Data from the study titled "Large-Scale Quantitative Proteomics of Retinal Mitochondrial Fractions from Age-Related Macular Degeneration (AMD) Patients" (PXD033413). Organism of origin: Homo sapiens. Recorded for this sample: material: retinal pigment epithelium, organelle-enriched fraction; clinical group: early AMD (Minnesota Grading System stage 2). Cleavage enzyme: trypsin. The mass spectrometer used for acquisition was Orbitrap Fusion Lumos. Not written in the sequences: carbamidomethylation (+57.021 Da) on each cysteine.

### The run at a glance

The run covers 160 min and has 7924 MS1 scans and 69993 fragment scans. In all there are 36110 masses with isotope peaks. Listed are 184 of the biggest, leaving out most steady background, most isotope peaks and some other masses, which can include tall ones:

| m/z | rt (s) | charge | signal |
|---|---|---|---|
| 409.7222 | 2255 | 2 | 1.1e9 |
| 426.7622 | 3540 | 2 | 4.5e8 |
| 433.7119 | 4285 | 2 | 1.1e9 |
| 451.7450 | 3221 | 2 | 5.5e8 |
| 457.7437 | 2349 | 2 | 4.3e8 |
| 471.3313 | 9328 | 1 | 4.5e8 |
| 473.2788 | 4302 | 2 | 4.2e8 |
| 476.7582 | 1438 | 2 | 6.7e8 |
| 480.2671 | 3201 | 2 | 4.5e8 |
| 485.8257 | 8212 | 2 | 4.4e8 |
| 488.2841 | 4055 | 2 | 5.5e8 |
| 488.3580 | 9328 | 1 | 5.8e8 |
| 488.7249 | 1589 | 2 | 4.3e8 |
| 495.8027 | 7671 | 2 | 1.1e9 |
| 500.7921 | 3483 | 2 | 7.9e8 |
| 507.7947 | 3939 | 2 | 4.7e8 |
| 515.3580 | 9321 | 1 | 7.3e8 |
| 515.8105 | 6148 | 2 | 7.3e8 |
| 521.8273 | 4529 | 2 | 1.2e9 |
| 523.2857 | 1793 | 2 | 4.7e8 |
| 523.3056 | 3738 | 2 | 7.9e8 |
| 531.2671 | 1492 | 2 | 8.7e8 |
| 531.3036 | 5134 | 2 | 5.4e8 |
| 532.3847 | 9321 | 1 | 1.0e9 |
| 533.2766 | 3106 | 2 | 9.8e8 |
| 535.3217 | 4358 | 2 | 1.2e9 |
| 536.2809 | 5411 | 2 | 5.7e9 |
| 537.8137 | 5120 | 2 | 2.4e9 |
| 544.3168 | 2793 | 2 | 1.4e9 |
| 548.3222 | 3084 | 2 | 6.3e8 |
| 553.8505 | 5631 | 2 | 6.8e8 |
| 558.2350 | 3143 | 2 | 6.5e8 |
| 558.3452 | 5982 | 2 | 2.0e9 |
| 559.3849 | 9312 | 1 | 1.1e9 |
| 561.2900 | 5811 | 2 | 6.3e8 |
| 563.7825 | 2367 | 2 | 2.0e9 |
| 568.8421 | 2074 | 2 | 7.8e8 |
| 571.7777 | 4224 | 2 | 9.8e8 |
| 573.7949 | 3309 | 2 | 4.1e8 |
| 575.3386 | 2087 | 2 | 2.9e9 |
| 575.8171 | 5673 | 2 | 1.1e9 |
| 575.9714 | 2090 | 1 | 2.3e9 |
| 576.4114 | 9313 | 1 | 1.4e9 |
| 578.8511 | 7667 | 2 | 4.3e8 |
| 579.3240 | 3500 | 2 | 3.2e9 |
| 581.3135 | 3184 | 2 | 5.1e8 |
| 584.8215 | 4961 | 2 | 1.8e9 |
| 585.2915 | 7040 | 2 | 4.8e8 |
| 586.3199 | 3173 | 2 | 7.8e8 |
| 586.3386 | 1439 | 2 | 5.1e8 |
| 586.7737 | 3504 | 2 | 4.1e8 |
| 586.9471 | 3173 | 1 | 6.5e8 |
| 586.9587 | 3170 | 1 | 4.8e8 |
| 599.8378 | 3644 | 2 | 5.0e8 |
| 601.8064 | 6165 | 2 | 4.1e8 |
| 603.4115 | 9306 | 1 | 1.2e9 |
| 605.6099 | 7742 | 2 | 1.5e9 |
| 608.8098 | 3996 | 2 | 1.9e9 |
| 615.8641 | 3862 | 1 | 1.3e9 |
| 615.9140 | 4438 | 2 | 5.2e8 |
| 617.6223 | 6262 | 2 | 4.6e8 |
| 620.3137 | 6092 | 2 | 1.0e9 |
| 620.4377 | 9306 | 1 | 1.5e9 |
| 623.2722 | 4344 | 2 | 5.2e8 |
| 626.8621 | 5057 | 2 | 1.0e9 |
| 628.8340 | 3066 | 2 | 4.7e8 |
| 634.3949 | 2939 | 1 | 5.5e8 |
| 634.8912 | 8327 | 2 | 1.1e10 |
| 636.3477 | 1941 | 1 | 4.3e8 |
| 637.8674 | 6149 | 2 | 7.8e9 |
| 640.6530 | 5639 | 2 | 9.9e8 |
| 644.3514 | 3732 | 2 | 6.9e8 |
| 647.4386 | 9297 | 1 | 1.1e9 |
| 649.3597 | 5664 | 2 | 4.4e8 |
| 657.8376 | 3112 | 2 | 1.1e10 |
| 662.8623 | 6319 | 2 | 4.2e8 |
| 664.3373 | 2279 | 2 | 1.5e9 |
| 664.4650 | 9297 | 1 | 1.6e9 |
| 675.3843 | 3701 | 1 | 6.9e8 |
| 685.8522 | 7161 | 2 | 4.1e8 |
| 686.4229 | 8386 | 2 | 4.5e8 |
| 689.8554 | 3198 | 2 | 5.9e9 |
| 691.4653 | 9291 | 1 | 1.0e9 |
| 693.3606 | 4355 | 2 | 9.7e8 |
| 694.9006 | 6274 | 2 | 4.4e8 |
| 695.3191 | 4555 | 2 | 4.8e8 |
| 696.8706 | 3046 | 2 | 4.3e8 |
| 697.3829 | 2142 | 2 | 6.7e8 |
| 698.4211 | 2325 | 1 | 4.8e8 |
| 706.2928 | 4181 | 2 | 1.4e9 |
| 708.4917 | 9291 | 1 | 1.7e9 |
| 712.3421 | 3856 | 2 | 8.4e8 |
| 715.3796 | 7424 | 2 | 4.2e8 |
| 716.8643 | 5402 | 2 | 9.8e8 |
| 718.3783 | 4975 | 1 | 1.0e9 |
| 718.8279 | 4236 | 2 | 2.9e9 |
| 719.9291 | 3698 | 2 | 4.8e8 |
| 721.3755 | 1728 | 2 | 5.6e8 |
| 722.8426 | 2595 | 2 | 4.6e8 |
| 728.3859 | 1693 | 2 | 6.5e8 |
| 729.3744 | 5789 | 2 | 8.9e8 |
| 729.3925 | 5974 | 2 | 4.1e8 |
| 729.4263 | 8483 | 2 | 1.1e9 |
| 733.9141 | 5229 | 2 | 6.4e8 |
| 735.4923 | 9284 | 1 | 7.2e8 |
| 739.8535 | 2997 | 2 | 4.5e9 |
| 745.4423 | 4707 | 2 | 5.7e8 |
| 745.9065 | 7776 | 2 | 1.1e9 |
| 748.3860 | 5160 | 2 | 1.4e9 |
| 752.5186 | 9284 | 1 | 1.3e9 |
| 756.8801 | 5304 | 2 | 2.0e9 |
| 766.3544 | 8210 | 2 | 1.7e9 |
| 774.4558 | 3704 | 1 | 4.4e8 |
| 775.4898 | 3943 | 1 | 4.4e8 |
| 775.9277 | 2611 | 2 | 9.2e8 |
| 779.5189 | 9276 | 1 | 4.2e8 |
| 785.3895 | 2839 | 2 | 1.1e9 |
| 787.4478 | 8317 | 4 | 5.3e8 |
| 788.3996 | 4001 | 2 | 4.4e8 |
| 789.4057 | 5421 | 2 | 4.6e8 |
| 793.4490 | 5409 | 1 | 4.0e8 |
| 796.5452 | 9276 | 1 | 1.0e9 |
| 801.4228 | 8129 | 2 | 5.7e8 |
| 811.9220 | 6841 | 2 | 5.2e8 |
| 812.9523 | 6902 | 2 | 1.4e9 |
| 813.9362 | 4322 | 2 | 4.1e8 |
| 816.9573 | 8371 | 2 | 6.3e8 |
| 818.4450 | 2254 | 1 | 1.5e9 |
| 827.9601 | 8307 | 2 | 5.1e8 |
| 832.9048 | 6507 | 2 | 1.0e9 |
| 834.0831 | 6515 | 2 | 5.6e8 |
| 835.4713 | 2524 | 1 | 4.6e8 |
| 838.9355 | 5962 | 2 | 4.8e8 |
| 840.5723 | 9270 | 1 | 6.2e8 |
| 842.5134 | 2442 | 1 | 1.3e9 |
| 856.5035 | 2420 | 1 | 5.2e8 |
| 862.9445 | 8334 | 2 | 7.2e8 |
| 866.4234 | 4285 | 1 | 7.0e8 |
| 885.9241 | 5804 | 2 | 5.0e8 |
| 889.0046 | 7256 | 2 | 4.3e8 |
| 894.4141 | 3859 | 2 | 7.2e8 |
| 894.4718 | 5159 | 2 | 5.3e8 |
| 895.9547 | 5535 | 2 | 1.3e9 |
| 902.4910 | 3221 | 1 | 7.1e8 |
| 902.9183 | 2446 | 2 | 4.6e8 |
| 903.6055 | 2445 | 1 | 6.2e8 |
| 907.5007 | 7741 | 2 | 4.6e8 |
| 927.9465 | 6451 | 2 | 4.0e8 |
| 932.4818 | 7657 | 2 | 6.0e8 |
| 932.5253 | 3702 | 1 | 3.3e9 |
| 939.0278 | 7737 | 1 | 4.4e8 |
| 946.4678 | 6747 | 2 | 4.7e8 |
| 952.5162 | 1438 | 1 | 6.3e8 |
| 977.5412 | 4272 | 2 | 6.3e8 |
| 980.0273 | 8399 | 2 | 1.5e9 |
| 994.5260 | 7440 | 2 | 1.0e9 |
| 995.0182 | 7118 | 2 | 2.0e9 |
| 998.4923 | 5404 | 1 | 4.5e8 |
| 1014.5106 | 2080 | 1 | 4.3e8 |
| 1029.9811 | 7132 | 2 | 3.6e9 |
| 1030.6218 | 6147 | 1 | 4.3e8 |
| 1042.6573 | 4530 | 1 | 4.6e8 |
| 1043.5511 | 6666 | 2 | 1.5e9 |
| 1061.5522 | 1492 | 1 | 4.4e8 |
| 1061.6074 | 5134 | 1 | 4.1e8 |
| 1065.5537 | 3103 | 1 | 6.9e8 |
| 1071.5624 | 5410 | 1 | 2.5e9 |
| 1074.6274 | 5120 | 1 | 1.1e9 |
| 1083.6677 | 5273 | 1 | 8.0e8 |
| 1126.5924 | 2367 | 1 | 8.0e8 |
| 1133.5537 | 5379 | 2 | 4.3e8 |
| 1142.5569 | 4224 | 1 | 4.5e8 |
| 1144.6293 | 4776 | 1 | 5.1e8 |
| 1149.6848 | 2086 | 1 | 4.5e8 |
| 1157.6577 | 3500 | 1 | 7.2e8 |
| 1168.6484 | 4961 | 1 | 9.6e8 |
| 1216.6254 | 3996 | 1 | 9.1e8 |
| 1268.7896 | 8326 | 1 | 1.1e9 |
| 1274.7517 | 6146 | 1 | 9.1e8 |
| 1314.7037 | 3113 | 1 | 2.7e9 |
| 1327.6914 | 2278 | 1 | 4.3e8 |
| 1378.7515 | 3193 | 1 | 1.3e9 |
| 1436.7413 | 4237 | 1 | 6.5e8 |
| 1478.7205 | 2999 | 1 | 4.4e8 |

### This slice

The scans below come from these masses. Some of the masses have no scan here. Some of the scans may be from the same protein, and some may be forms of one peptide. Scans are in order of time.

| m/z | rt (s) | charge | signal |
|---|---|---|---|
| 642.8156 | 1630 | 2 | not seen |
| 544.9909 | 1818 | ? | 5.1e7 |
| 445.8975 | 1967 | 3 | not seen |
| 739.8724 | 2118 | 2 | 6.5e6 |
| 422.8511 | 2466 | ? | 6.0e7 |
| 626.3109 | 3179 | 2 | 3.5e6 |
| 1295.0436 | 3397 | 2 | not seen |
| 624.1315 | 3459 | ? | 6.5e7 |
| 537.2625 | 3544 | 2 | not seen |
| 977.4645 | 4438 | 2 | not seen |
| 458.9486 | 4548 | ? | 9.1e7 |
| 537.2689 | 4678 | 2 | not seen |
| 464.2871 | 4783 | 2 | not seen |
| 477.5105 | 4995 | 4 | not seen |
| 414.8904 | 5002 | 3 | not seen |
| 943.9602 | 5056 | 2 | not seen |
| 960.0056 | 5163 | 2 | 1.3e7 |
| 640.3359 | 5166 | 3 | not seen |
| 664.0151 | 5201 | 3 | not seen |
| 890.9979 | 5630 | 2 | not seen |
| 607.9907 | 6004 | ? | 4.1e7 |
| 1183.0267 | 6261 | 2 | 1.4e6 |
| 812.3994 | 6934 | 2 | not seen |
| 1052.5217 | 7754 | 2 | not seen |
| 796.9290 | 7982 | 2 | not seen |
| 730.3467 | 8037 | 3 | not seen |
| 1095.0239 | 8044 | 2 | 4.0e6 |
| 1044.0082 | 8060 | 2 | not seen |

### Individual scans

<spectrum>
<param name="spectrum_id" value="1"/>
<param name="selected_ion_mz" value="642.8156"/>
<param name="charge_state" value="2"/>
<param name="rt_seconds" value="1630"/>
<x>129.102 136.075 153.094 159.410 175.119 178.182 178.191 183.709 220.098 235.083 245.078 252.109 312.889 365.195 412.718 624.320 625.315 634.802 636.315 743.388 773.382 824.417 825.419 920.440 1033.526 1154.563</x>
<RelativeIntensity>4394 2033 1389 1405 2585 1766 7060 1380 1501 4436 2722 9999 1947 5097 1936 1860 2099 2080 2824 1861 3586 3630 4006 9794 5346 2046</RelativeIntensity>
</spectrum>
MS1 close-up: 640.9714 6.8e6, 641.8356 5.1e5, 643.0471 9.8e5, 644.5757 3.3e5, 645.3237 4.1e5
Ions assigned: 175.12 is y1 +R | 636.32 is y5 | 773.38 is y6 +H | 920.44 is y7 +F | 1033.53 is y8 +I | 252.11 is b2 +NH | 365.20 is b3 +I | 235.08 is b2-17
Best match: NHIFHTSCLR (prob. 99%)

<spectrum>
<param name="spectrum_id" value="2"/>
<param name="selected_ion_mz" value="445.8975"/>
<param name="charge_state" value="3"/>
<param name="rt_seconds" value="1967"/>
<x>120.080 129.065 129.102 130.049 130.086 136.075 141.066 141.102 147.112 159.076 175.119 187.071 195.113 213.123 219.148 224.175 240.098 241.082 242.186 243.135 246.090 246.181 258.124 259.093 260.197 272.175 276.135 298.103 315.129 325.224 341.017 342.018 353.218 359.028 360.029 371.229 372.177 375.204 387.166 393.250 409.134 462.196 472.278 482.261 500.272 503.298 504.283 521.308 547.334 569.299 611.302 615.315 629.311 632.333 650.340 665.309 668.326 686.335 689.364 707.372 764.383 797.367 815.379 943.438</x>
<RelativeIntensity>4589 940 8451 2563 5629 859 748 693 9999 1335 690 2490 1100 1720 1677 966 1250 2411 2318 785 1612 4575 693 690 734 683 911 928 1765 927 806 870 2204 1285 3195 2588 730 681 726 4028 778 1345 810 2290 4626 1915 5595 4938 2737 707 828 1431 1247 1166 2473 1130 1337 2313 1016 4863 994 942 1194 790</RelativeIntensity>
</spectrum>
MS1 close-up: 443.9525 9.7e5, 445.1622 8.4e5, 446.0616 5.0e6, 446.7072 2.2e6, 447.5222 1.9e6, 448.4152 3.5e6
Ions assigned: 147.11 is y1 +K | 246.18 is y2 +V | 393.25 is y3 +F | 521.31 is y4 +Q | 707.37 is y6 +GE | 242.19 is b2 +KL | 371.23 is b3 +E | 500.27 is b4 +E | 629.31 is b5 +E | 686.34 is b6 +G | 815.38 is b7 +E | 943.44 is b8 +Q | 129.10 is y1-18 | 130.09 is y1-17 | 503.30 is y4-18 | 504.28 is y4-17 | 689.36 is y6-18 | 224.18 is b2-18 | 353.22 is b3-18 | 482.26 is b4-18 | 611.30 is b5-18 | 668.33 is b6-18 | 797.37 is b7-18 | 472.28 is a4 | 159.08 is internal EG-28 | 187.07 is internal EG | 241.08 is internal EE-18 | 243.14 is internal LE | 259.09 is internal EE | 276.14 is internal QF | 315.13 is internal GEQ | 372.18 is internal LEE | 375.20 is internal QFV | 462.20 is internal GEQF | 120.08 is immonium F
Best match: KLEEEGEQFVK (prob. 99%)

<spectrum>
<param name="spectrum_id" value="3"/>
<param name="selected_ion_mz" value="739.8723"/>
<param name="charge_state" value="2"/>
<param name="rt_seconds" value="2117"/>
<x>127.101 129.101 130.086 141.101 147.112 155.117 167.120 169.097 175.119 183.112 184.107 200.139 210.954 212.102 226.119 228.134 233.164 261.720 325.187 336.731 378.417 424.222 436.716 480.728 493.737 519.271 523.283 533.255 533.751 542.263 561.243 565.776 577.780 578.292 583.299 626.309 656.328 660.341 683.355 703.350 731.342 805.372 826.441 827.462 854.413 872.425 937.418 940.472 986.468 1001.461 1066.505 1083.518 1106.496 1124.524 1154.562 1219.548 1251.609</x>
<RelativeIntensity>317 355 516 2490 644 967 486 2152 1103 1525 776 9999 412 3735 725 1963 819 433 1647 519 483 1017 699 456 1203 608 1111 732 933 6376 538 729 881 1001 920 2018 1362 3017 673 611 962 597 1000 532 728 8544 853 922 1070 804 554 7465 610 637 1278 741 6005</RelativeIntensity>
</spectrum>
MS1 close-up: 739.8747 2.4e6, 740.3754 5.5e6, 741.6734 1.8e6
Ions assigned: 147.11 is y1 +K | 424.22 is y4 +GGY | 523.28 is y5 +V | 660.34 is y6 +H | 872.43 is y8 +PD | 436.72 is y8^2 | 986.47 is y9 +N | 493.74 is y9^2 | 1083.52 is y10 +P | 542.26 is y10^2 | 1154.56 is y11 +A | 577.78 is y11^2 | 1251.61 is y12 +P | 626.31 is y12^2 | 228.13 is b2 +NL | 325.19 is b3 +P | 129.10 is y1-18 | 130.09 is y1-17 | 854.41 is y8-18 | 533.26 is y10-18^2 | 533.75 is y10-17^2 | 200.14 is a2 | 141.10 is internal PA-28 | 169.10 is internal PA | 184.11 is internal PN-28 | 212.10 is internal PN | 561.24 is internal PNPDH
Best match: NLPAPNPDHVGGYK (prob. 99%)

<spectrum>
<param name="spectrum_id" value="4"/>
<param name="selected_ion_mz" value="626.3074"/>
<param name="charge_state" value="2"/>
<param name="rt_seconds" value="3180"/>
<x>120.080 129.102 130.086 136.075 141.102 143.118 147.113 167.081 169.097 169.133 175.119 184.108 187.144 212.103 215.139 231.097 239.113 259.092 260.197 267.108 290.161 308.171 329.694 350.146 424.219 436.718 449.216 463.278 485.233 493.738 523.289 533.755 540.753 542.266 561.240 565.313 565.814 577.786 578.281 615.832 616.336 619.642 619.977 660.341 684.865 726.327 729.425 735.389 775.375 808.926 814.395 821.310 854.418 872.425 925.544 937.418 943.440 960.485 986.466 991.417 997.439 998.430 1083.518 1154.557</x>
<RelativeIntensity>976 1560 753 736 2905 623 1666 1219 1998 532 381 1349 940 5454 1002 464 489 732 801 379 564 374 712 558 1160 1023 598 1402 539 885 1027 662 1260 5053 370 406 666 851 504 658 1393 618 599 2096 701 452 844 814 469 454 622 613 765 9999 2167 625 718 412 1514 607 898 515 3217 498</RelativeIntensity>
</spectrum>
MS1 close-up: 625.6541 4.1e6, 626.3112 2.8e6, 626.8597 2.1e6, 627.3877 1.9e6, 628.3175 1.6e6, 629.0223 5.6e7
Compared with scan 3, the neutral mass is about 227.13 Da lighter. Shared peaks include scan 3's y8, y8^2, y9, y9^2, y10, y10^2, y11 and y11^2.
Ions assigned: 147.11 is y1 +K | 424.22 is y4 +GGY | 523.29 is y5 +V | 660.34 is y6 +H | 775.38 is y7 +D | 872.43 is y8 +P | 436.72 is y8^2 | 986.47 is y9 +N | 493.74 is y9^2 | 1083.52 is y10 +P | 542.27 is y10^2 | 1154.56 is y11 +A | 577.79 is y11^2 | 169.10 is b2 +PA | 129.10 is y1-18 | 130.09 is y1-17 | 854.42 is y8-18 | 533.76 is y10-17^2 | 141.10 is a2 | 184.11 is internal PN-28 | 212.10 is internal PN | 350.15 is internal PDH | 449.22 is internal PDHV | 561.24 is internal PNPDH | 136.08 is immonium Y
Best match: PAPNPDHVGGYK (prob. 99%)

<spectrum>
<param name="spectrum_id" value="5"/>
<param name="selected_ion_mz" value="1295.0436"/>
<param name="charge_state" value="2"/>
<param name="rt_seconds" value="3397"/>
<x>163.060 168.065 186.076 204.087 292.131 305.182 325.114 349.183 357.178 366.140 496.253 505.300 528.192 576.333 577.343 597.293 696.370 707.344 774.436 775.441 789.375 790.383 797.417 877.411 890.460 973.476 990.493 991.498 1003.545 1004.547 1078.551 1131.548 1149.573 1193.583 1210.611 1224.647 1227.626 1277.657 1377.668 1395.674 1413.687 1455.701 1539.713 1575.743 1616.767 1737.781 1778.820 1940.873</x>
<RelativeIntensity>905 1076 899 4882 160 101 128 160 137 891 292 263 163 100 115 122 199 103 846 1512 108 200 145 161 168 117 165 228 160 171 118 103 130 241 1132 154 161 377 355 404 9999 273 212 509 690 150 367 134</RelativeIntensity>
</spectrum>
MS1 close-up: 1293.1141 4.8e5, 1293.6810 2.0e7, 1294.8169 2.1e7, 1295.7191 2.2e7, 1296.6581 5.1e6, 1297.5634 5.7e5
Ions assigned: 349.18 is y3 +SSR | 707.34 is b7 | 168.07 is HexNAc-2H2O | 186.08 is HexNAc-H2O | 204.09 is HexNAc | 366.14 is HexHexNAc | 528.19 is Hex2HexNAc | 1575.74 is Y2 | 1737.78 is Y3
Best match: QLHSSPGN[Glycan:HexNAc3Hex5]SSR (prob. 90%)

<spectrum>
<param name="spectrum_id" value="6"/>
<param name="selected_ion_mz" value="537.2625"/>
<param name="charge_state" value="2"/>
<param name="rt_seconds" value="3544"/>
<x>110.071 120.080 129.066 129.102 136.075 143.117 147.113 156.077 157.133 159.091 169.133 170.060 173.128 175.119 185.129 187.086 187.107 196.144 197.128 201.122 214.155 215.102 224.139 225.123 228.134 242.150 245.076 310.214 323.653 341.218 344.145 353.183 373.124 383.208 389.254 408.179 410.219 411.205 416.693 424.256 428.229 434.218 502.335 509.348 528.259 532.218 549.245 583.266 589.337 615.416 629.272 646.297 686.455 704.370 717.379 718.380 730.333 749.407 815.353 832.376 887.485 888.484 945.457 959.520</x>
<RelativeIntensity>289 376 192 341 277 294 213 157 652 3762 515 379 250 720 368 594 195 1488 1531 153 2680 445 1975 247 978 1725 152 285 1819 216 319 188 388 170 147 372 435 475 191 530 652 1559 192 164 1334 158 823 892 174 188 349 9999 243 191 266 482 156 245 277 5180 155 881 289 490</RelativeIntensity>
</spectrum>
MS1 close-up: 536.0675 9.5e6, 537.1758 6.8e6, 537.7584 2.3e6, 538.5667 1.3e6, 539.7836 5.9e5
Ions assigned: 175.12 is y1 +R | 434.22 is y3 +CV | 549.25 is y4 +D | 646.30 is y5 +P | 323.65 is y5^2 | 832.38 is y6 +W | 416.69 is y6^2 | 945.46 is y7 +L | 242.15 is b2 +QL | 428.23 is b3 +W | 532.22 is y4-17 | 629.27 is y5-17 | 815.35 is y6-17 | 408.18 is y6-17^2 | 224.14 is b2-18 | 225.12 is b2-17 | 410.22 is b3-18 | 411.21 is b3-17 | 214.16 is a2 | 528.26 is precursor-18^2 | 159.09 is immonium W
Best match: QLWPDCVR (prob. 99%)

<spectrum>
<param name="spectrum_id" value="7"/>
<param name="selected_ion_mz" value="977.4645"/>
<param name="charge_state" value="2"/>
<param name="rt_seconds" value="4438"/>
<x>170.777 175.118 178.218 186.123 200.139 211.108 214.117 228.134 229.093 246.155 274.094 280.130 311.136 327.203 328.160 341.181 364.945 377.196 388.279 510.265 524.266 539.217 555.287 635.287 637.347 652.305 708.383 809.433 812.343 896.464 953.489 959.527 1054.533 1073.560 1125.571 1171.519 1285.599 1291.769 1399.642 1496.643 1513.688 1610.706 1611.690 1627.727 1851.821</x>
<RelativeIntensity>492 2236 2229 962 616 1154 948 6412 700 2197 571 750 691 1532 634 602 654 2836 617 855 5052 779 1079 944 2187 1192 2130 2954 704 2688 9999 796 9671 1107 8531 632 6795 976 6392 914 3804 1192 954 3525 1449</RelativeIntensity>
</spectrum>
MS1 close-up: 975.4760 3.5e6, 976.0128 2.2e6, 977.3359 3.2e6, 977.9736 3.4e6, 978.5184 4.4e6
Ions assigned: 175.12 is y1 +R | 246.16 is y2 +A | 377.20 is y3 +M | 524.27 is y4 +F | 637.35 is y5 +L | 708.38 is y6 +A | 809.43 is y7 +T | 896.46 is y8 +S | 953.49 is y9 +G | 1054.53 is y10 +T | 1125.57 is y11 +A | 1285.60 is y12 +C | 1399.64 is y13 +N | 1513.69 is y14 +N | 1627.73 is y15 +N | 228.13 is b2 +IN | 327.20 is b3 +V | 555.29 is b5 +NN | 1610.71 is y15-17 | 211.11 is b2-17 | 652.31 is b6-17 | 200.14 is a2 | 186.12 is internal NV-28 | 214.12 is internal NV | 229.09 is internal NN | 328.16 is internal NVN
Best match: INVNNNCATGSTALFMAR (prob. 99%)

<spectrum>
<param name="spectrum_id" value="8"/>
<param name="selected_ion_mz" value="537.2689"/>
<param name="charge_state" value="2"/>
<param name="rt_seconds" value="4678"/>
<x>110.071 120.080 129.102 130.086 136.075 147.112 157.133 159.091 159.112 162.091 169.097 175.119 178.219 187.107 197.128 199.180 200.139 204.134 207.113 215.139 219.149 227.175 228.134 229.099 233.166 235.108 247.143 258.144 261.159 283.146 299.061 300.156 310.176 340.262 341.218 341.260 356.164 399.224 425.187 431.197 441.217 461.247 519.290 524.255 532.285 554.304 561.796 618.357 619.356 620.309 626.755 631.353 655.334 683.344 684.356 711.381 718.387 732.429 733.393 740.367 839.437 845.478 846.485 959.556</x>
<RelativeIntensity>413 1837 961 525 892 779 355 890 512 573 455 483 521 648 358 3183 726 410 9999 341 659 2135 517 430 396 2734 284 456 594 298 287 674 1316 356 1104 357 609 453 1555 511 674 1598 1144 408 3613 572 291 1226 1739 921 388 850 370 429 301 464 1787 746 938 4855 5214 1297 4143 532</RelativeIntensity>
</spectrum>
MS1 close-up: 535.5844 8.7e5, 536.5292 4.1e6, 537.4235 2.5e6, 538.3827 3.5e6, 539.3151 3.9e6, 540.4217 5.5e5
Ions assigned: 147.11 is y1 +K | 310.18 is y2 +Y | 441.22 is y3 +M | 554.30 is y4 +L | 683.34 is y5 +E | 740.37 is y6 +G | 839.44 is y7 +V | 235.11 is b2 +SF | 129.10 is y1-18 | 130.09 is y1-17 | 207.11 is a2 | 300.16 is internal GEL | 399.22 is internal VGEL | 431.20 is internal GELM | 120.08 is immonium F | 136.08 is immonium Y
Best match: SFVGELMYK (prob. 99%)

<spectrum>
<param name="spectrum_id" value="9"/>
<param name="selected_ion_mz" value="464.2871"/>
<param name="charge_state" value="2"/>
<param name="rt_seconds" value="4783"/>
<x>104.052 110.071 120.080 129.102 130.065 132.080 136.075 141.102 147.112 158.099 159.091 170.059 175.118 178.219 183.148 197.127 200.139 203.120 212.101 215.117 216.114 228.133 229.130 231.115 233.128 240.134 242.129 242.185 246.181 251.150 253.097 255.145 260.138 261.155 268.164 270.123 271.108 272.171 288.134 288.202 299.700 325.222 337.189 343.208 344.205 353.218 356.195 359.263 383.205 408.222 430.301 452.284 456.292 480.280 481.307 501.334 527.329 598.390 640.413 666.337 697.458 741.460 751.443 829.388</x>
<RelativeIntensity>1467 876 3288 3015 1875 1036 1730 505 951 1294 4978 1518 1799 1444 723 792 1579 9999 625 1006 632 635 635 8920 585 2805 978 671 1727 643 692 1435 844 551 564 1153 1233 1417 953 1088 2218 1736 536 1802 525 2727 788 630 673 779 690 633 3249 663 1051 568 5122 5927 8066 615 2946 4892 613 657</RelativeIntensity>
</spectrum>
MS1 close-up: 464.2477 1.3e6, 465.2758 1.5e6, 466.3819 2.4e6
Ions assigned: 246.18 is y2 +KV | 359.26 is y3 +L | 430.30 is y4 +A | 501.33 is y5 +A | 598.39 is y6 +P | 299.70 is y6^2 | 697.46 is y7 +V | 231.12 is b2 +MV | 203.12 is a2 | 240.13 is internal PAA | 268.16 is internal VPA | 353.22 is internal PAAL | 104.05 is immonium M
Best match: MVVPAALKV (prob. 99%)

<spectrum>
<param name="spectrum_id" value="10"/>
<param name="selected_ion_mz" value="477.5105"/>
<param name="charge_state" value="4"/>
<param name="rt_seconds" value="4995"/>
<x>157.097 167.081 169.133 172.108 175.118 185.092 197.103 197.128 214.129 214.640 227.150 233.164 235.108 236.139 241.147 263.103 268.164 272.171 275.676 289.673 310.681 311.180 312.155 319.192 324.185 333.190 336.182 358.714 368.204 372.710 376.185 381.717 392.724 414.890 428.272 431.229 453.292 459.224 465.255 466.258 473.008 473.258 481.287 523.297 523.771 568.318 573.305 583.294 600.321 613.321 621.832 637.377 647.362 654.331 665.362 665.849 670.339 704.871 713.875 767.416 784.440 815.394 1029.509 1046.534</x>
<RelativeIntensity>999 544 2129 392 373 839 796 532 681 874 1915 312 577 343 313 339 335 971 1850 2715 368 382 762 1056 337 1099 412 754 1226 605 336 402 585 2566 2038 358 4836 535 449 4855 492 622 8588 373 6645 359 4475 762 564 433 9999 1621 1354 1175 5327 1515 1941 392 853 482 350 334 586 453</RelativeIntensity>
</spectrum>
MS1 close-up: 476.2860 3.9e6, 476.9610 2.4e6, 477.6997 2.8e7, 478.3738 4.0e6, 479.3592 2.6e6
Ions assigned: 175.12 is y1 +R | 272.17 is y2 +P | 428.27 is y3 +R | 214.64 is y3^2 | 600.32 is y5 +GD | 336.18 is y6^2 +A | 784.44 is y7 +L | 392.72 is y7^2 | 466.26 is y8^2 +F | 1046.53 is y9 +D | 523.77 is y9^2 | 573.31 is y10^2 +V | 621.83 is y11^2 +P | 414.89 is y11^3 | 713.88 is y13^2 +PS | 214.13 is b2 +GR | 311.18 is b3 +P | 368.20 is b4 +G | 481.29 is b5 +L | 241.15 is b5^2 | 289.67 is b6^2 +P | 333.19 is b7^2 +S | 381.72 is b8^2 +P | 583.29 is y5-17 | 654.33 is y6-17 | 767.42 is y7-17 | 1029.51 is y9-17 | 613.32 is y11-17^2 | 704.87 is y13-18^2 | 197.10 is b2-17 | 647.36 is b7-18 | 324.19 is b7-18^2 | 372.71 is b8-18^2 | 453.29 is a5 | 473.01 is precursor-18^4 | 473.26 is precursor-17^4 | 157.10 is internal PS-28 | 167.08 is internal PS-18 | 169.13 is internal PV-28 | 185.09 is internal PS | 197.13 is internal PV | 235.11 is internal DF-28 | 263.10 is internal DF | 268.16 is internal PGL | 312.16 is internal PVD | 376.19 is internal DFL | 459.22 is internal PVDF
Best match: GRPGLPSPVDFLAGDRPR (prob. 99%)

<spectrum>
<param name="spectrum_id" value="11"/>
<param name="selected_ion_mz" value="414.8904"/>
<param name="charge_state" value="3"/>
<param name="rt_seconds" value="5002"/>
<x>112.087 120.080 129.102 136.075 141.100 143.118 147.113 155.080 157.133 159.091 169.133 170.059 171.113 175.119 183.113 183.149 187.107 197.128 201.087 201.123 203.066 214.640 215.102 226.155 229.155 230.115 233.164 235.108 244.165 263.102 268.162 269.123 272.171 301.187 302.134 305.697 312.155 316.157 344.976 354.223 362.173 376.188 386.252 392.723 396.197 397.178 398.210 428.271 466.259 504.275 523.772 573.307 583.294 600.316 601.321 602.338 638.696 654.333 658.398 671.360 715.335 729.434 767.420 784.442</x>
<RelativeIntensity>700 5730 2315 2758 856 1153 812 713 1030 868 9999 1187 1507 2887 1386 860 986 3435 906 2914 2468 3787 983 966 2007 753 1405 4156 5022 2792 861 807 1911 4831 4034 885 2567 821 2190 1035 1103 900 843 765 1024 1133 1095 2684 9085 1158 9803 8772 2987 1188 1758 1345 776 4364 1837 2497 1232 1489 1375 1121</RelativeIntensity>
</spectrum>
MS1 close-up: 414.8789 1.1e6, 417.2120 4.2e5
Compared with scan 10, the neutral mass is about 664.36 Da lighter. Recurring here: scan 10's y3, y3^2, y5, y7, y7^2, y8^2, y9^2 and y10^2.
Ions assigned: 175.12 is y1 +R | 272.17 is y2 +P | 428.27 is y3 +R | 214.64 is y3^2 | 600.32 is y5 +GD | 671.36 is y6 +A | 784.44 is y7 +L | 392.72 is y7^2 | 466.26 is y8^2 +F | 523.77 is y9^2 +D | 573.31 is y10^2 +V | 197.13 is b2 +PV | 312.16 is b3 +D | 583.29 is y5-17 | 654.33 is y6-17 | 767.42 is y7-17 | 169.13 is a2 | 187.11 is internal VD-28 | 215.10 is internal VD | 235.11 is internal DF-28 | 263.10 is internal DF | 362.17 is internal VDF | 376.19 is internal DFL | 112.09 is immonium R-17 | 120.08 is immonium F
Best match: PVDFLAGDRPR (prob. 99%)

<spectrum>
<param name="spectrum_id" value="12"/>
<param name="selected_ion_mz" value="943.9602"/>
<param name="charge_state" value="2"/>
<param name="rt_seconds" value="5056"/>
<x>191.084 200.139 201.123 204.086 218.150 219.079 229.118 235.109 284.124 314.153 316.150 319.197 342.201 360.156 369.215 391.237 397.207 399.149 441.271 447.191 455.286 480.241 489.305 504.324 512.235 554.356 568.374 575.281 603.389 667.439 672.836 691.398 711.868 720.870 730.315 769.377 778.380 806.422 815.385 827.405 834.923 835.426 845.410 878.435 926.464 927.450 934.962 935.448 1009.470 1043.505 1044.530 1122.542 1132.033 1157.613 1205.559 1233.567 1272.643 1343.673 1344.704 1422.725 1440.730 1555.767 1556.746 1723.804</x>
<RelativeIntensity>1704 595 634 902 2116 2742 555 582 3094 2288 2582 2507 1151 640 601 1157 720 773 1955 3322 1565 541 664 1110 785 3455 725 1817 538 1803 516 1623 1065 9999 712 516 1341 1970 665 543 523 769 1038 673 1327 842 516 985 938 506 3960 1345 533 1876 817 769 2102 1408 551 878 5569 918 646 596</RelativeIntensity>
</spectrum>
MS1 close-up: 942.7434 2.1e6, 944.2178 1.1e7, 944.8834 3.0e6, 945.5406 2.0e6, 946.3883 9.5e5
Ions assigned: 218.15 is y2 +AK | 319.20 is y3 +T | 489.31 is y5 +GL | 691.40 is y7 +TT | 806.42 is y8 +D | 1044.53 is y10 +TH | 1157.61 is y11 +L | 1272.64 is y12 +D | 1343.67 is y13 +A | 1440.73 is y14 +P | 720.87 is y14^2 | 1555.77 is y15 +D | 778.38 is y15^2 | 834.92 is y16^2 +L | 878.44 is y17^2 +S | 219.08 is b2 +MS | 447.19 is b4 +LD | 200.14 is y2-18 | 201.12 is y2-17 | 926.46 is y9-17 | 1422.73 is y14-18 | 711.87 is y14-18^2 | 769.38 is y15-18^2 | 314.15 is b3-18 | 191.08 is a2 | 934.96 is precursor-18^2 | 935.45 is precursor-17^2 | 229.12 is internal LD | 284.12 is internal DPA | 316.15 is internal SLD | 397.21 is internal LDPA | 399.15 is internal DPAD | 835.43 is y16^2 isotope
Best match: MSLDPADLTHDTTGLTAK (prob. 99%)

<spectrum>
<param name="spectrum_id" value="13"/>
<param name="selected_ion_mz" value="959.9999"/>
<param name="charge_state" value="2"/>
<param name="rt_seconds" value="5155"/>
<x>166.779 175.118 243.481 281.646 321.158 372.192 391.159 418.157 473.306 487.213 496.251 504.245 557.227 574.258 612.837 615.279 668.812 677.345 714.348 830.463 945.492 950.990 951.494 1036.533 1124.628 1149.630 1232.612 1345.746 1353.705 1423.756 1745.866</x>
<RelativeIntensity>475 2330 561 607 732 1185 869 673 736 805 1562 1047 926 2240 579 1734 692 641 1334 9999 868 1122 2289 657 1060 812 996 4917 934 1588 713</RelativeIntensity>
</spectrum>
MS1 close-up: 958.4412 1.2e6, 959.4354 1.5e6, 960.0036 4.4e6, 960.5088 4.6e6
Ions assigned: 175.12 is y1 +R | 496.25 is y4 +SAY | 1036.53 is y9 | 1149.63 is y10 +L | 1345.75 is y12 +PV | 830.46 is y15^2 +SAR | 418.16 is b5 | 574.26 is b6 +R | 1423.76 is b14 | 321.16 is y2-17 | 557.23 is b6-17 | 950.99 is precursor-18^2 | 951.49 is precursor-17^2
Best match: SGDSARPVLLQVAESAYR (prob. 90%)

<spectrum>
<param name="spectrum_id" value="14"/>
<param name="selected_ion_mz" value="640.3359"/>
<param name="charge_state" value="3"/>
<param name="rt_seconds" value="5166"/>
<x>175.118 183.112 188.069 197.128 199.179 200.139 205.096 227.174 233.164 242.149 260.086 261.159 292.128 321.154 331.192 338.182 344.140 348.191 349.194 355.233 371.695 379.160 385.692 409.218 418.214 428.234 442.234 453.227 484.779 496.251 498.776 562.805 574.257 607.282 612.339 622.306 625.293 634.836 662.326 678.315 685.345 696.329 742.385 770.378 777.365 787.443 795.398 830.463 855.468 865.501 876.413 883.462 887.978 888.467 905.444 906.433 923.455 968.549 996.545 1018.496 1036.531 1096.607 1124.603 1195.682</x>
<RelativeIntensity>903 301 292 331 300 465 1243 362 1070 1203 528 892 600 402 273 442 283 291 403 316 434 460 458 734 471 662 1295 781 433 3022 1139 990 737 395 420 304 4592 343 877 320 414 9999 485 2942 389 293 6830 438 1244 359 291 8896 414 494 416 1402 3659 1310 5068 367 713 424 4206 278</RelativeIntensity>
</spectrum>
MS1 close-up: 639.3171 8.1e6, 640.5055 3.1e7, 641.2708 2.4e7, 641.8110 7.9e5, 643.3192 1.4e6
Same neutral mass as scan 13, at another charge and at about the same time. Recurring here: that scan's b6, y1, y4, y9 and y15^2.
Ions assigned: 175.12 is y1 +R | 338.18 is y2 +Y | 409.22 is y3 +A | 496.25 is y4 +S | 625.29 is y5 +E | 696.33 is y6 +A | 795.40 is y7 +V | 923.46 is y8 +Q | 1036.53 is y9 +L | 830.46 is y15^2 | 887.98 is y16^2 +D | 260.09 is b3 +SGD | 574.26 is b6 +SAR | 770.38 is b8 +PV | 385.69 is b8^2 | 883.46 is b9 +L | 442.23 is b9^2 | 996.55 is b10 +L | 498.78 is b10^2 | 1124.60 is b11 +Q | 562.81 is b11^2 | 612.34 is b12^2 +V | 321.15 is y2-17 | 607.28 is y5-18 | 678.32 is y6-18 | 905.44 is y8-18 | 906.43 is y8-17 | 453.23 is y8-18^2 | 742.39 is a8 | 855.47 is a9 | 968.55 is a10 | 1096.61 is a11 | 197.13 is internal PV | 199.18 is internal LL-28 | 227.17 is internal LL | 242.15 is internal LQ | 355.23 is internal LLQ
Best match: SGDSARPVLLQVAESAYR (prob. 99%)

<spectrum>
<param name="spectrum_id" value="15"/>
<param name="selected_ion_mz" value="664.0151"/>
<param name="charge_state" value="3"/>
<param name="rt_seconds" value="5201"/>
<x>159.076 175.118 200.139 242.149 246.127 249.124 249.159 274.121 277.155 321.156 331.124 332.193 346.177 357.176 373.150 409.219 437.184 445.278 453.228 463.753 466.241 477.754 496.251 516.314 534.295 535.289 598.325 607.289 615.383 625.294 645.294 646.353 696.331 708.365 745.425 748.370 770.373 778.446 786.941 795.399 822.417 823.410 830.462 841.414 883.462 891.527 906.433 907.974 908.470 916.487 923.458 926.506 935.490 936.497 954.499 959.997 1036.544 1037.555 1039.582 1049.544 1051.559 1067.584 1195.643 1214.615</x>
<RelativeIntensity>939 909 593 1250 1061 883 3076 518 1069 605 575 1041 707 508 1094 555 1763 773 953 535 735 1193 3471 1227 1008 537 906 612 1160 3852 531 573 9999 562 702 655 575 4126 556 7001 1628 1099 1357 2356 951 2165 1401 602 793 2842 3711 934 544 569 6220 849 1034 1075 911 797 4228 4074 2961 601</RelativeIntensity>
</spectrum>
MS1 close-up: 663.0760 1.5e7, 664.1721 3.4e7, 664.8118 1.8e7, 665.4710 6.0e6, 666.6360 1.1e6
Against scan 14, the neutral mass is about 71.04 Da heavier. Recurring here: scan 14's y3, y4, y5, y6, y7, y8, y9 and y15^2. Shifted by that mass, divided by the ion's charge: scan 14's b3 to 331.12 (b4 here), b6 to 645.29 (b7 here), b8 to 841.41 (b9 here), b9 to 954.50 (b10 here), b9^2 to 477.75 (b10^2 here).
Ions assigned: 175.12 is y1 +R | 409.22 is y3 +AY | 496.25 is y4 +S | 625.29 is y5 +E | 696.33 is y6 +A | 795.40 is y7 +V | 923.46 is y8 +Q | 1036.54 is y9 +L | 786.94 is y14^2 | 830.46 is y15^2 +S | 916.49 is y17^2 +GD | 960.00 is y18^2 +S | 159.08 is b2 +AS | 331.12 is b4 +GD | 645.29 is b7 +SAR | 841.41 is b9 +PV | 954.50 is b10 +L | 477.75 is b10^2 | 1067.58 is b11 +L | 534.30 is b11^2 | 1195.64 is b12 +Q | 598.33 is b12^2 | 908.47 is b18^2 | 321.16 is y2-17 | 607.29 is y5-18 | 906.43 is y8-17 | 453.23 is y8-18^2 | 907.97 is y17-17^2 | 823.41 is b9-18 | 936.50 is b10-18 | 926.51 is a10 | 1039.58 is a11 | 242.15 is internal LQ | 1037.56 is y9 isotope
Best match: ASGDSARPVLLQVAESAYR (prob. 99%)
Probable second peptide in the scan: LYCIYVAIGQK, charge 2, m/z 664.36; its peaks: 277.16 is b2 | 332.19 is y3 | 437.18 is b3 | 445.28 is y4 | 516.31 is y5 | 615.38 is y6 | 778.45 is y7 | 891.53 is y8 | 1051.56 is y9

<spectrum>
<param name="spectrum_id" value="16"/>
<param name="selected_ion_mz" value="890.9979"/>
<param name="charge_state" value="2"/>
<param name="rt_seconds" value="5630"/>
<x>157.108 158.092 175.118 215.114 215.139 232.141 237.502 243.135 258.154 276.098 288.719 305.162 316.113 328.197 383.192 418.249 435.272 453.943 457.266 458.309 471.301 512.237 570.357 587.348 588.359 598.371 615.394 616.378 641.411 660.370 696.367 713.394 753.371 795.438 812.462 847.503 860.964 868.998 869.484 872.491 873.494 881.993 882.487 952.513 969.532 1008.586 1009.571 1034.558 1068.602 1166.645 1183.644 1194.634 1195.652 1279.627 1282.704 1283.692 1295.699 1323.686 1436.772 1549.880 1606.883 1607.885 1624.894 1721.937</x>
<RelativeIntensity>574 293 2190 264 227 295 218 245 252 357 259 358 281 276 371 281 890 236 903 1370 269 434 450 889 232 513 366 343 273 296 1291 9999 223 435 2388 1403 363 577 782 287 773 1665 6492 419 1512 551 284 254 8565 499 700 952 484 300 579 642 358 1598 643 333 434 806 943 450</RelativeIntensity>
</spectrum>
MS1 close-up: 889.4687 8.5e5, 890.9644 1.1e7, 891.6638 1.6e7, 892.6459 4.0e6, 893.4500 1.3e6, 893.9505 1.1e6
Ions assigned: 175.12 is y1 +R | 232.14 is y2 +G | 458.31 is y4 +LL | 587.35 is y5 +E | 872.49 is y8 +VGE | 969.53 is y9 +P | 1068.60 is y10 +V | 1183.64 is y11 +D | 1282.70 is y12 +V | 1624.89 is y16 | 258.15 is b2 +RT | 598.37 is b6 | 713.39 is b7 +D | 812.46 is b8 +V | 1008.59 is b10 +PV | 1194.63 is b12 +GE | 1323.69 is b13 +E | 1436.77 is b14 +L | 1549.88 is b15 +L | 1606.88 is b16 +G | 157.11 is y1-18 | 158.09 is y1-17 | 215.11 is y2-17 | 328.20 is y3-17 | 952.51 is y9-17 | 1607.89 is y16-17 | 696.37 is b7-17 | 795.44 is b8-17 | 1295.70 is a13 | 881.99 is precursor-18^2 | 882.49 is precursor-17^2 | 215.14 is internal EL-28 | 243.14 is internal EL | 316.11 is internal GEE | 383.19 is internal PVGE | 512.24 is internal PVGEE
Best match: RTGAIVDVPVGEELLGR (prob. 99%)

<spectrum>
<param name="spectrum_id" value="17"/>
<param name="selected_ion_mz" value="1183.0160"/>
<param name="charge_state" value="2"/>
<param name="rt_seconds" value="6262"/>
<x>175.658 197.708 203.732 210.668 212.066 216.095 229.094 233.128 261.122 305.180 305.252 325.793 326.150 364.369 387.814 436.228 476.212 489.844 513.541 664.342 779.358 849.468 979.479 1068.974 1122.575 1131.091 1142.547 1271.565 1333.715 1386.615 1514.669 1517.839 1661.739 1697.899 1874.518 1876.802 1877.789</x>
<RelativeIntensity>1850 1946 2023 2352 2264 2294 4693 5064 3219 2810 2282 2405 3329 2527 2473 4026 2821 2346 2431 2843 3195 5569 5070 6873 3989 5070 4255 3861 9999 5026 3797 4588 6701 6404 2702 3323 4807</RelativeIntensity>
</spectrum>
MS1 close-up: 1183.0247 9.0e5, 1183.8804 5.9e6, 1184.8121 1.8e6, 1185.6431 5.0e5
Ions assigned: 305.18 is y3 +ASK | 436.23 is y4 +M | 664.34 is y6 +EV | 779.36 is y7 +D | 979.48 is y9 +SL | 1142.55 is y10 +Y | 1271.57 is y11 +E | 1386.62 is y12 +D | 1514.67 is y13 +Q | 1661.74 is y14 +F | 1876.80 is y16 +SQ | 1068.97 is y18^2 +PY | 229.09 is b2 +NN | 326.15 is b3 +P | 212.07 is b2-17 | 233.13 is internal PY-28 | 261.12 is internal PY | 476.21 is internal PYSQ
Best match: NNPYSQFQDEYSLDEVMASK (prob. 99%)

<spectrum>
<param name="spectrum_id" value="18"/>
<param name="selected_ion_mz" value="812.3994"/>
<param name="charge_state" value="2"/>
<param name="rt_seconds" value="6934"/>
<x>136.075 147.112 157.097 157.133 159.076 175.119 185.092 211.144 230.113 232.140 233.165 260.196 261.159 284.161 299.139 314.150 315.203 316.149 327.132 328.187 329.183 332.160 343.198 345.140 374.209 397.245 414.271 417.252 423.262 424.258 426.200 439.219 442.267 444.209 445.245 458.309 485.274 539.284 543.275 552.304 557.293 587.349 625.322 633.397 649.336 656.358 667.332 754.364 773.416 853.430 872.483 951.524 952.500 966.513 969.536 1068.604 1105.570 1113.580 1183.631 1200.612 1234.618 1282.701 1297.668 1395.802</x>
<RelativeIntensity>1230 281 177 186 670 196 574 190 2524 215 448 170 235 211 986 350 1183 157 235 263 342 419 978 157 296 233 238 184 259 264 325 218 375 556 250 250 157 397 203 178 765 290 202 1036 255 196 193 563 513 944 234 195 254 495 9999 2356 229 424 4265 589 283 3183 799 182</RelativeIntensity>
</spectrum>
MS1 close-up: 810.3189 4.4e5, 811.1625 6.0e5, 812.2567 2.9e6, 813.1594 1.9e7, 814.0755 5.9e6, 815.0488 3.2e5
Ions assigned: 147.11 is y1 +K | 439.22 is y3 +YE | 552.30 is y4 +L | 667.33 is y5 +D | 754.36 is y6 +S | 853.43 is y7 +V | 966.51 is y8 +I | 1113.58 is y9 +F | 557.29 is y9^2 | 1200.61 is y10 +S | 1297.67 is y11 +P | 649.34 is y11^2 | 327.13 is b2 +YY | 299.14 is a2 | 136.08 is immonium Y
Best match: YYPSFIVSDLYEK (prob. 99%)
Probable second peptide in the scan: TGAIVDVPVGEELLGR, charge 2, m/z 812.95; its peaks: 159.08 is b2 | 175.12 is y1 | 230.11 is b3 | 232.14 is y2 | 343.20 is b4 | 442.27 is b5 | 458.31 is y4 | 587.35 is y5 | 656.36 is b7 | 773.42 is y7 | 872.48 is y8 | 969.54 is y9 | 1068.60 is y10 | 1183.63 is y11 | 1282.70 is y12

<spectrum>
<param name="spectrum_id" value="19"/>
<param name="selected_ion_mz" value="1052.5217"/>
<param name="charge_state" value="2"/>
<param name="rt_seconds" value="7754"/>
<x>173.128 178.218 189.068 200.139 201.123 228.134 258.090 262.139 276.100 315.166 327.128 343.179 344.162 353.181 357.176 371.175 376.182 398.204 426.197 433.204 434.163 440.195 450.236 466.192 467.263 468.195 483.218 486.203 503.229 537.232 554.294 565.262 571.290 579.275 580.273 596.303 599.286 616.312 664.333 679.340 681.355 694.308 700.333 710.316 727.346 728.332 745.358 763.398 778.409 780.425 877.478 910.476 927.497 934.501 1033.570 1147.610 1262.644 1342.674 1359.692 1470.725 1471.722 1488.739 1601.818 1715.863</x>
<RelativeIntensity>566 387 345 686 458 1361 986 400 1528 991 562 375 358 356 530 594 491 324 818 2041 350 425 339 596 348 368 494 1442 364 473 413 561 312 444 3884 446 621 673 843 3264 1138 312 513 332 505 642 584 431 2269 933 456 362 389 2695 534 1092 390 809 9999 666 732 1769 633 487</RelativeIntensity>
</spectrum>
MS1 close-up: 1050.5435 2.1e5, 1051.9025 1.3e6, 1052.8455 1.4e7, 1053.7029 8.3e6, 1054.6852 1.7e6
Ions assigned: 262.14 is y2 +DK | 376.18 is y3 +N | 433.20 is y4 +G | 580.27 is y5 +F | 679.34 is y6 +V | 778.41 is y7 +V | 877.48 is y8 +V | 934.50 is y9 +G | 1033.57 is y10 +V | 1147.61 is y11 +N | 1262.64 is y12 +D | 1359.69 is y13 +P | 1488.74 is y14 +E | 1601.82 is y15 +L | 1715.86 is y16 +N | 189.07 is b2 +GM | 276.10 is b3 +S | 503.23 is b5 +LN | 616.31 is b6 +L | 745.36 is b7 +E | 1342.67 is y13-17 | 1470.73 is y14-18 | 258.09 is b3-18 | 371.18 is b4-18 | 486.20 is b5-17 | 599.29 is b6-17 | 727.35 is b7-18 | 728.33 is b7-17 | 173.13 is internal SL-28 | 200.14 is internal LN-28 | 201.12 is internal SL | 228.13 is internal LN | 315.17 is internal SLN | 327.13 is internal PDN | 357.18 is internal NLE | 426.20 is internal PDNV | 483.22 is internal PDNVG | 1471.72 is y14-18 isotope
Best match: GMSLNLEPDNVGVVVFGNDK (prob. 99%)

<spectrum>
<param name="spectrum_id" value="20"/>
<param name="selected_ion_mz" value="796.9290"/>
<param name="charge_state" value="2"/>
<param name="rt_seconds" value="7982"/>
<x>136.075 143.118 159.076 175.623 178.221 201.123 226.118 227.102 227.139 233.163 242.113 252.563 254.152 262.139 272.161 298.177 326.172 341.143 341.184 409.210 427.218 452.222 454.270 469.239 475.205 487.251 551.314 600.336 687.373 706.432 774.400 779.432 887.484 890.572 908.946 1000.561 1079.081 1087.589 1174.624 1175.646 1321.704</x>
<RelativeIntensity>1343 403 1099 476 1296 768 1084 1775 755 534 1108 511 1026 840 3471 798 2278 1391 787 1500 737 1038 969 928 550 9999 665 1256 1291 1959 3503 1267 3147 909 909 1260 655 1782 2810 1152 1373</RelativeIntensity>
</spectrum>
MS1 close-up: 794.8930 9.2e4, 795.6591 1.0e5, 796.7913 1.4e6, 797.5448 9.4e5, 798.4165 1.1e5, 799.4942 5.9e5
Ions assigned: 262.14 is y2 +DK | 487.25 is y4 +PQ | 600.34 is y5 +L | 687.37 is y6 +S | 774.40 is y7 +S | 887.48 is y8 +L | 1000.56 is y9 +L | 1087.59 is y10 +S | 1174.62 is y11 +S | 1321.70 is y12 +F | 159.08 is b2 +SA | 272.16 is b3 +L | 469.24 is y4-18 | 254.15 is b3-18 | 201.12 is internal SL | 226.12 is internal PQ | 298.18 is internal SLP | 341.14 is internal PQD
Best match: SALFSSLLSSLPQDK (prob. 99%)

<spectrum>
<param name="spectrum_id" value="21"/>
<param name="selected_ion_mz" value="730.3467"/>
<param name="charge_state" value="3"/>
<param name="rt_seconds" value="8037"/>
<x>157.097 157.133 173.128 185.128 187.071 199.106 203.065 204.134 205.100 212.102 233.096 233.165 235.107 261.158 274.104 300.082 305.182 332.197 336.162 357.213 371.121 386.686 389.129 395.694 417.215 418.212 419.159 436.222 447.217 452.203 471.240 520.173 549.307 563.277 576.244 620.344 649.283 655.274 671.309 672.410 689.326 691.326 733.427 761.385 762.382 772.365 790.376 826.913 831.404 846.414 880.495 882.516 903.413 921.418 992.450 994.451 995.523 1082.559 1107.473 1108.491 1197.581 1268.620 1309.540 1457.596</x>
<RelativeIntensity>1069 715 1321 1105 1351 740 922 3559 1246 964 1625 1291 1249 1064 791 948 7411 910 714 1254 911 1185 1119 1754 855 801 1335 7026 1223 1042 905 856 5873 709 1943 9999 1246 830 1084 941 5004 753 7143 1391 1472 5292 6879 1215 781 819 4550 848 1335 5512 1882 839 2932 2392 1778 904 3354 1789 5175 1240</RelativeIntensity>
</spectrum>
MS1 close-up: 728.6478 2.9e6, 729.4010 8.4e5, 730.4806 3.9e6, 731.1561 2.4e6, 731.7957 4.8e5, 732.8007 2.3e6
Ions assigned: 204.13 is y2 +GK | 305.18 is y3 +T | 436.22 is y4 +M | 549.31 is y5 +L | 620.34 is y6 +A | 733.43 is y7 +L | 880.50 is y8 +F | 995.52 is y9 +D | 1082.56 is y10 +S | 1197.58 is y11 +D | 1268.62 is y12 +A | 576.24 is b5 | 689.33 is b6 +I | 790.38 is b7 +T | 395.69 is b7^2 | 921.42 is b8 +M | 992.45 is b9 +A | 1107.47 is b10 +D | 1309.54 is b12 +SD | 655.27 is b12^2 | 418.21 is y4-18 | 691.33 is y13-18^2 | 336.16 is b6-18^2 | 772.37 is b7-18 | 386.69 is b7-18^2 | 903.41 is b8-18 | 452.20 is b8-18^2 | 762.38 is a7 | 157.13 is internal LA-28 | 185.13 is internal LA | 187.07 is internal AD | 203.07 is internal DS | 205.10 is internal TM-28 | 233.10 is internal TM | 233.17 is internal FL-28 | 261.16 is internal FL | 274.10 is internal ADS | 332.20 is internal FLA | 389.13 is internal ADSD | 417.22 is internal ITMA | 419.16 is internal TMAD
Best match: KADCTITMADSDFLALMTGK (prob. 99%)

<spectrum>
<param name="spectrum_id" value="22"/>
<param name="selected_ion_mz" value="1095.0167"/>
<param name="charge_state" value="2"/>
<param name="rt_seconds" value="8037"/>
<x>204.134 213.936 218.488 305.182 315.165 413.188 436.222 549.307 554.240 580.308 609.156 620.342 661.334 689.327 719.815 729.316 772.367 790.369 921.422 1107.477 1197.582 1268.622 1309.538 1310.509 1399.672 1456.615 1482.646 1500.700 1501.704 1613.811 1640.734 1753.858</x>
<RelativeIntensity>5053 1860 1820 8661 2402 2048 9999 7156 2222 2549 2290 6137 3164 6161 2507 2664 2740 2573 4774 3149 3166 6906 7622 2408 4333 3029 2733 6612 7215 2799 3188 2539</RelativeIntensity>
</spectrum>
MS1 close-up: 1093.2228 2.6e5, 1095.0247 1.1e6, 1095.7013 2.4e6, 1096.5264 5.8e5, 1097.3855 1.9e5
Same neutral mass as scan 21, at another charge and at about the same time. The peaks in common include that scan's b12, y2, y3, y4, y5, y6, y11 and y12.
Ions assigned: 204.13 is y2 +GK | 305.18 is y3 +T | 436.22 is y4 +M | 549.31 is y5 +L | 620.34 is y6 +A | 1197.58 is y11 | 1268.62 is y12 +A | 1399.67 is y13 +M | 1500.70 is y14 +T | 1613.81 is y15 +I | 315.17 is b3 +KAD | 689.33 is b6 +CTI | 790.37 is b7 +T | 921.42 is b8 +M | 1107.48 is b10 +AD | 554.24 is b10^2 | 1309.54 is b12 +SD | 1456.62 is b13 +F | 1640.73 is b15 +LA | 772.37 is b7-18 | 719.82 is b13-18^2 | 661.33 is a6 | 1501.70 is y14 isotope
Best match: KADCTITMADSDFLALMTGK (prob. 99%)

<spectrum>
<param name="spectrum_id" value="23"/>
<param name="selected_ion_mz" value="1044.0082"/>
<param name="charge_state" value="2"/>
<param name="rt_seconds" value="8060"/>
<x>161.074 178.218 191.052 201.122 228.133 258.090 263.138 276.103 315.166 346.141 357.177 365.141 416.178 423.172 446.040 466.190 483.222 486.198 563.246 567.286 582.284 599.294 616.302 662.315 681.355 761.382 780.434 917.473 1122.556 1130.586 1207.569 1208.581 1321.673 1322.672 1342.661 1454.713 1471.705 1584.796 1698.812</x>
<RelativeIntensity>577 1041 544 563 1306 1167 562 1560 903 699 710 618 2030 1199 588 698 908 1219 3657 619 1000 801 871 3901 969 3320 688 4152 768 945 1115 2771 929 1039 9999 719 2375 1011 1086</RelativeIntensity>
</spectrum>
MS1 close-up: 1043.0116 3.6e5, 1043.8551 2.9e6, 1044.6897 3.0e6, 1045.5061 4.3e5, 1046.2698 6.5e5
Against scan 19, the neutral mass is about 17.03 Da lighter. Shared peaks include scan 19's b3. Shifted by that mass: scan 19's y4 to 416.18, y5 to 563.25, y6 to 662.32, y7 to 761.38, y9 to 917.47.
Ions assigned: 416.18 is y4 | 563.25 is y5 +F | 662.32 is y6 +V | 761.38 is y7 +V | 917.47 is y9 +GV | 1130.59 is y11 +NV | 1342.66 is y13 +PD | 1471.71 is y14 +E | 1584.80 is y15 +L | 276.10 is b3 +GMS | 258.09 is b3-18 | 486.20 is b5-17 | 161.07 is a2 | 201.12 is internal SL | 228.13 is internal LN | 315.17 is internal SLN | 357.18 is internal NLE | 483.22 is internal PDNVG
Best match: GMSLNLEPDNVGVVVFGN[Ammonia-loss]DK (prob. 70%); another sequence or form (prob. 30%)

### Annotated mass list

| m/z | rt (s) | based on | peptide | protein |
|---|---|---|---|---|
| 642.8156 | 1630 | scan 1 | NHIFHTSCLR | SYVN1 |
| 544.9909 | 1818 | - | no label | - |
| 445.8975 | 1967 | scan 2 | KLEEEGEQFVK | SCP2 |
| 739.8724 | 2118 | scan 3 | NLPAPNPDHVGGYK | SLC25A13 |
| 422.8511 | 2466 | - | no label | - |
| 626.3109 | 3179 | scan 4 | PAPNPDHVGGYK | SLC25A13 |
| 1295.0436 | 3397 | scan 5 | QLHSSPGN[Glycan:HexNAc3Hex5]SSR | CRYBG1 |
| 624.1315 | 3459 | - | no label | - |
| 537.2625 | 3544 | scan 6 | QLWPDCVR | STRA6 |
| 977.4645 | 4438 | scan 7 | INVNNNCATGSTALFMAR | SCP2 |
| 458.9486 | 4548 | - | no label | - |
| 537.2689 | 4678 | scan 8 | SFVGELMYK | SLC25A13 |
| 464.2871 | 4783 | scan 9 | MVVPAALKV | RPL13A (or a close relative) |
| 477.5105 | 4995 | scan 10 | GRPGLPSPVDFLAGDRPR | STRA6 |
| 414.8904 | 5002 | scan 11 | PVDFLAGDRPR | STRA6 |
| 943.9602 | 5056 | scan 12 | MSLDPADLTHDTTGLTAK | NENF |
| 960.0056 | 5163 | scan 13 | SGDSARPVLLQVAESAYR | SLC25A13 |
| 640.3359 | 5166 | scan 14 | SGDSARPVLLQVAESAYR | SLC25A13 |
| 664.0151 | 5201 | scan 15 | ASGDSARPVLLQVAESAYR | SLC25A13 |
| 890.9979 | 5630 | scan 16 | RTGAIVDVPVGEELLGR | ATP5F1A |
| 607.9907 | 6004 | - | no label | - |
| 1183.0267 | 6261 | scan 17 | NNPYSQFQDEYSLDEVMASK | SCP2 |
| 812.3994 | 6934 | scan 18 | YYPSFIVSDLYEK | SNX25 |
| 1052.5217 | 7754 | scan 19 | GMSLNLEPDNVGVVVFGNDK | ATP5F1A |
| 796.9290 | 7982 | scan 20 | SALFSSLLSSLPQDK | CRYBG1 |
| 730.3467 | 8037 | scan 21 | KADCTITMADSDFLALMTGK | SCP2 |
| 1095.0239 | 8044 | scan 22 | KADCTITMADSDFLALMTGK | SCP2 |
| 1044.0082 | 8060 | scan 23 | GMSLNLEPDNVGVVVFGN[Ammonia-loss]DK (uncertain) | ATP5F1A, if the peptide is right |

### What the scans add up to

- Scans 2, 7, 17, 21 and 22: 4 peptides of Sterol carrier protein 2 (SCP2, P22307). These scans cover residues 88-105, 194-213, 443-453 and 492-511 of its 547 residues.
- Scans 3, 4, 8, 13, 14 and 15: 5 peptides of Electrogenic aspartate/glutamate antiporter SLC25A13, mitochondrial (SLC25A13, Q9UJS0). These scans cover residues 313-331, 364-372 and 628-641 of its 675 residues.
- Scans 5 and 20: 2 peptides of Beta/gamma crystallin domain-containing protein 1 (CRYBG1, Q9Y4K1). These scans cover residues 254-264 and 1240-1254 of its 2131 residues.
- Scans 6, 10 and 11: 3 peptides of Receptor for retinol uptake STRA6 (STRA6, Q9BX79). These scans cover residues 75-100 of its 667 residues.
- Scans 16 and 19: 2 peptides of ATP synthase F(1) complex subunit alpha, mitochondrial (ATP5F1A, P25705). These scans cover residues 104-123 and 133-149 of its 553 residues. Scan 23 may belong here too.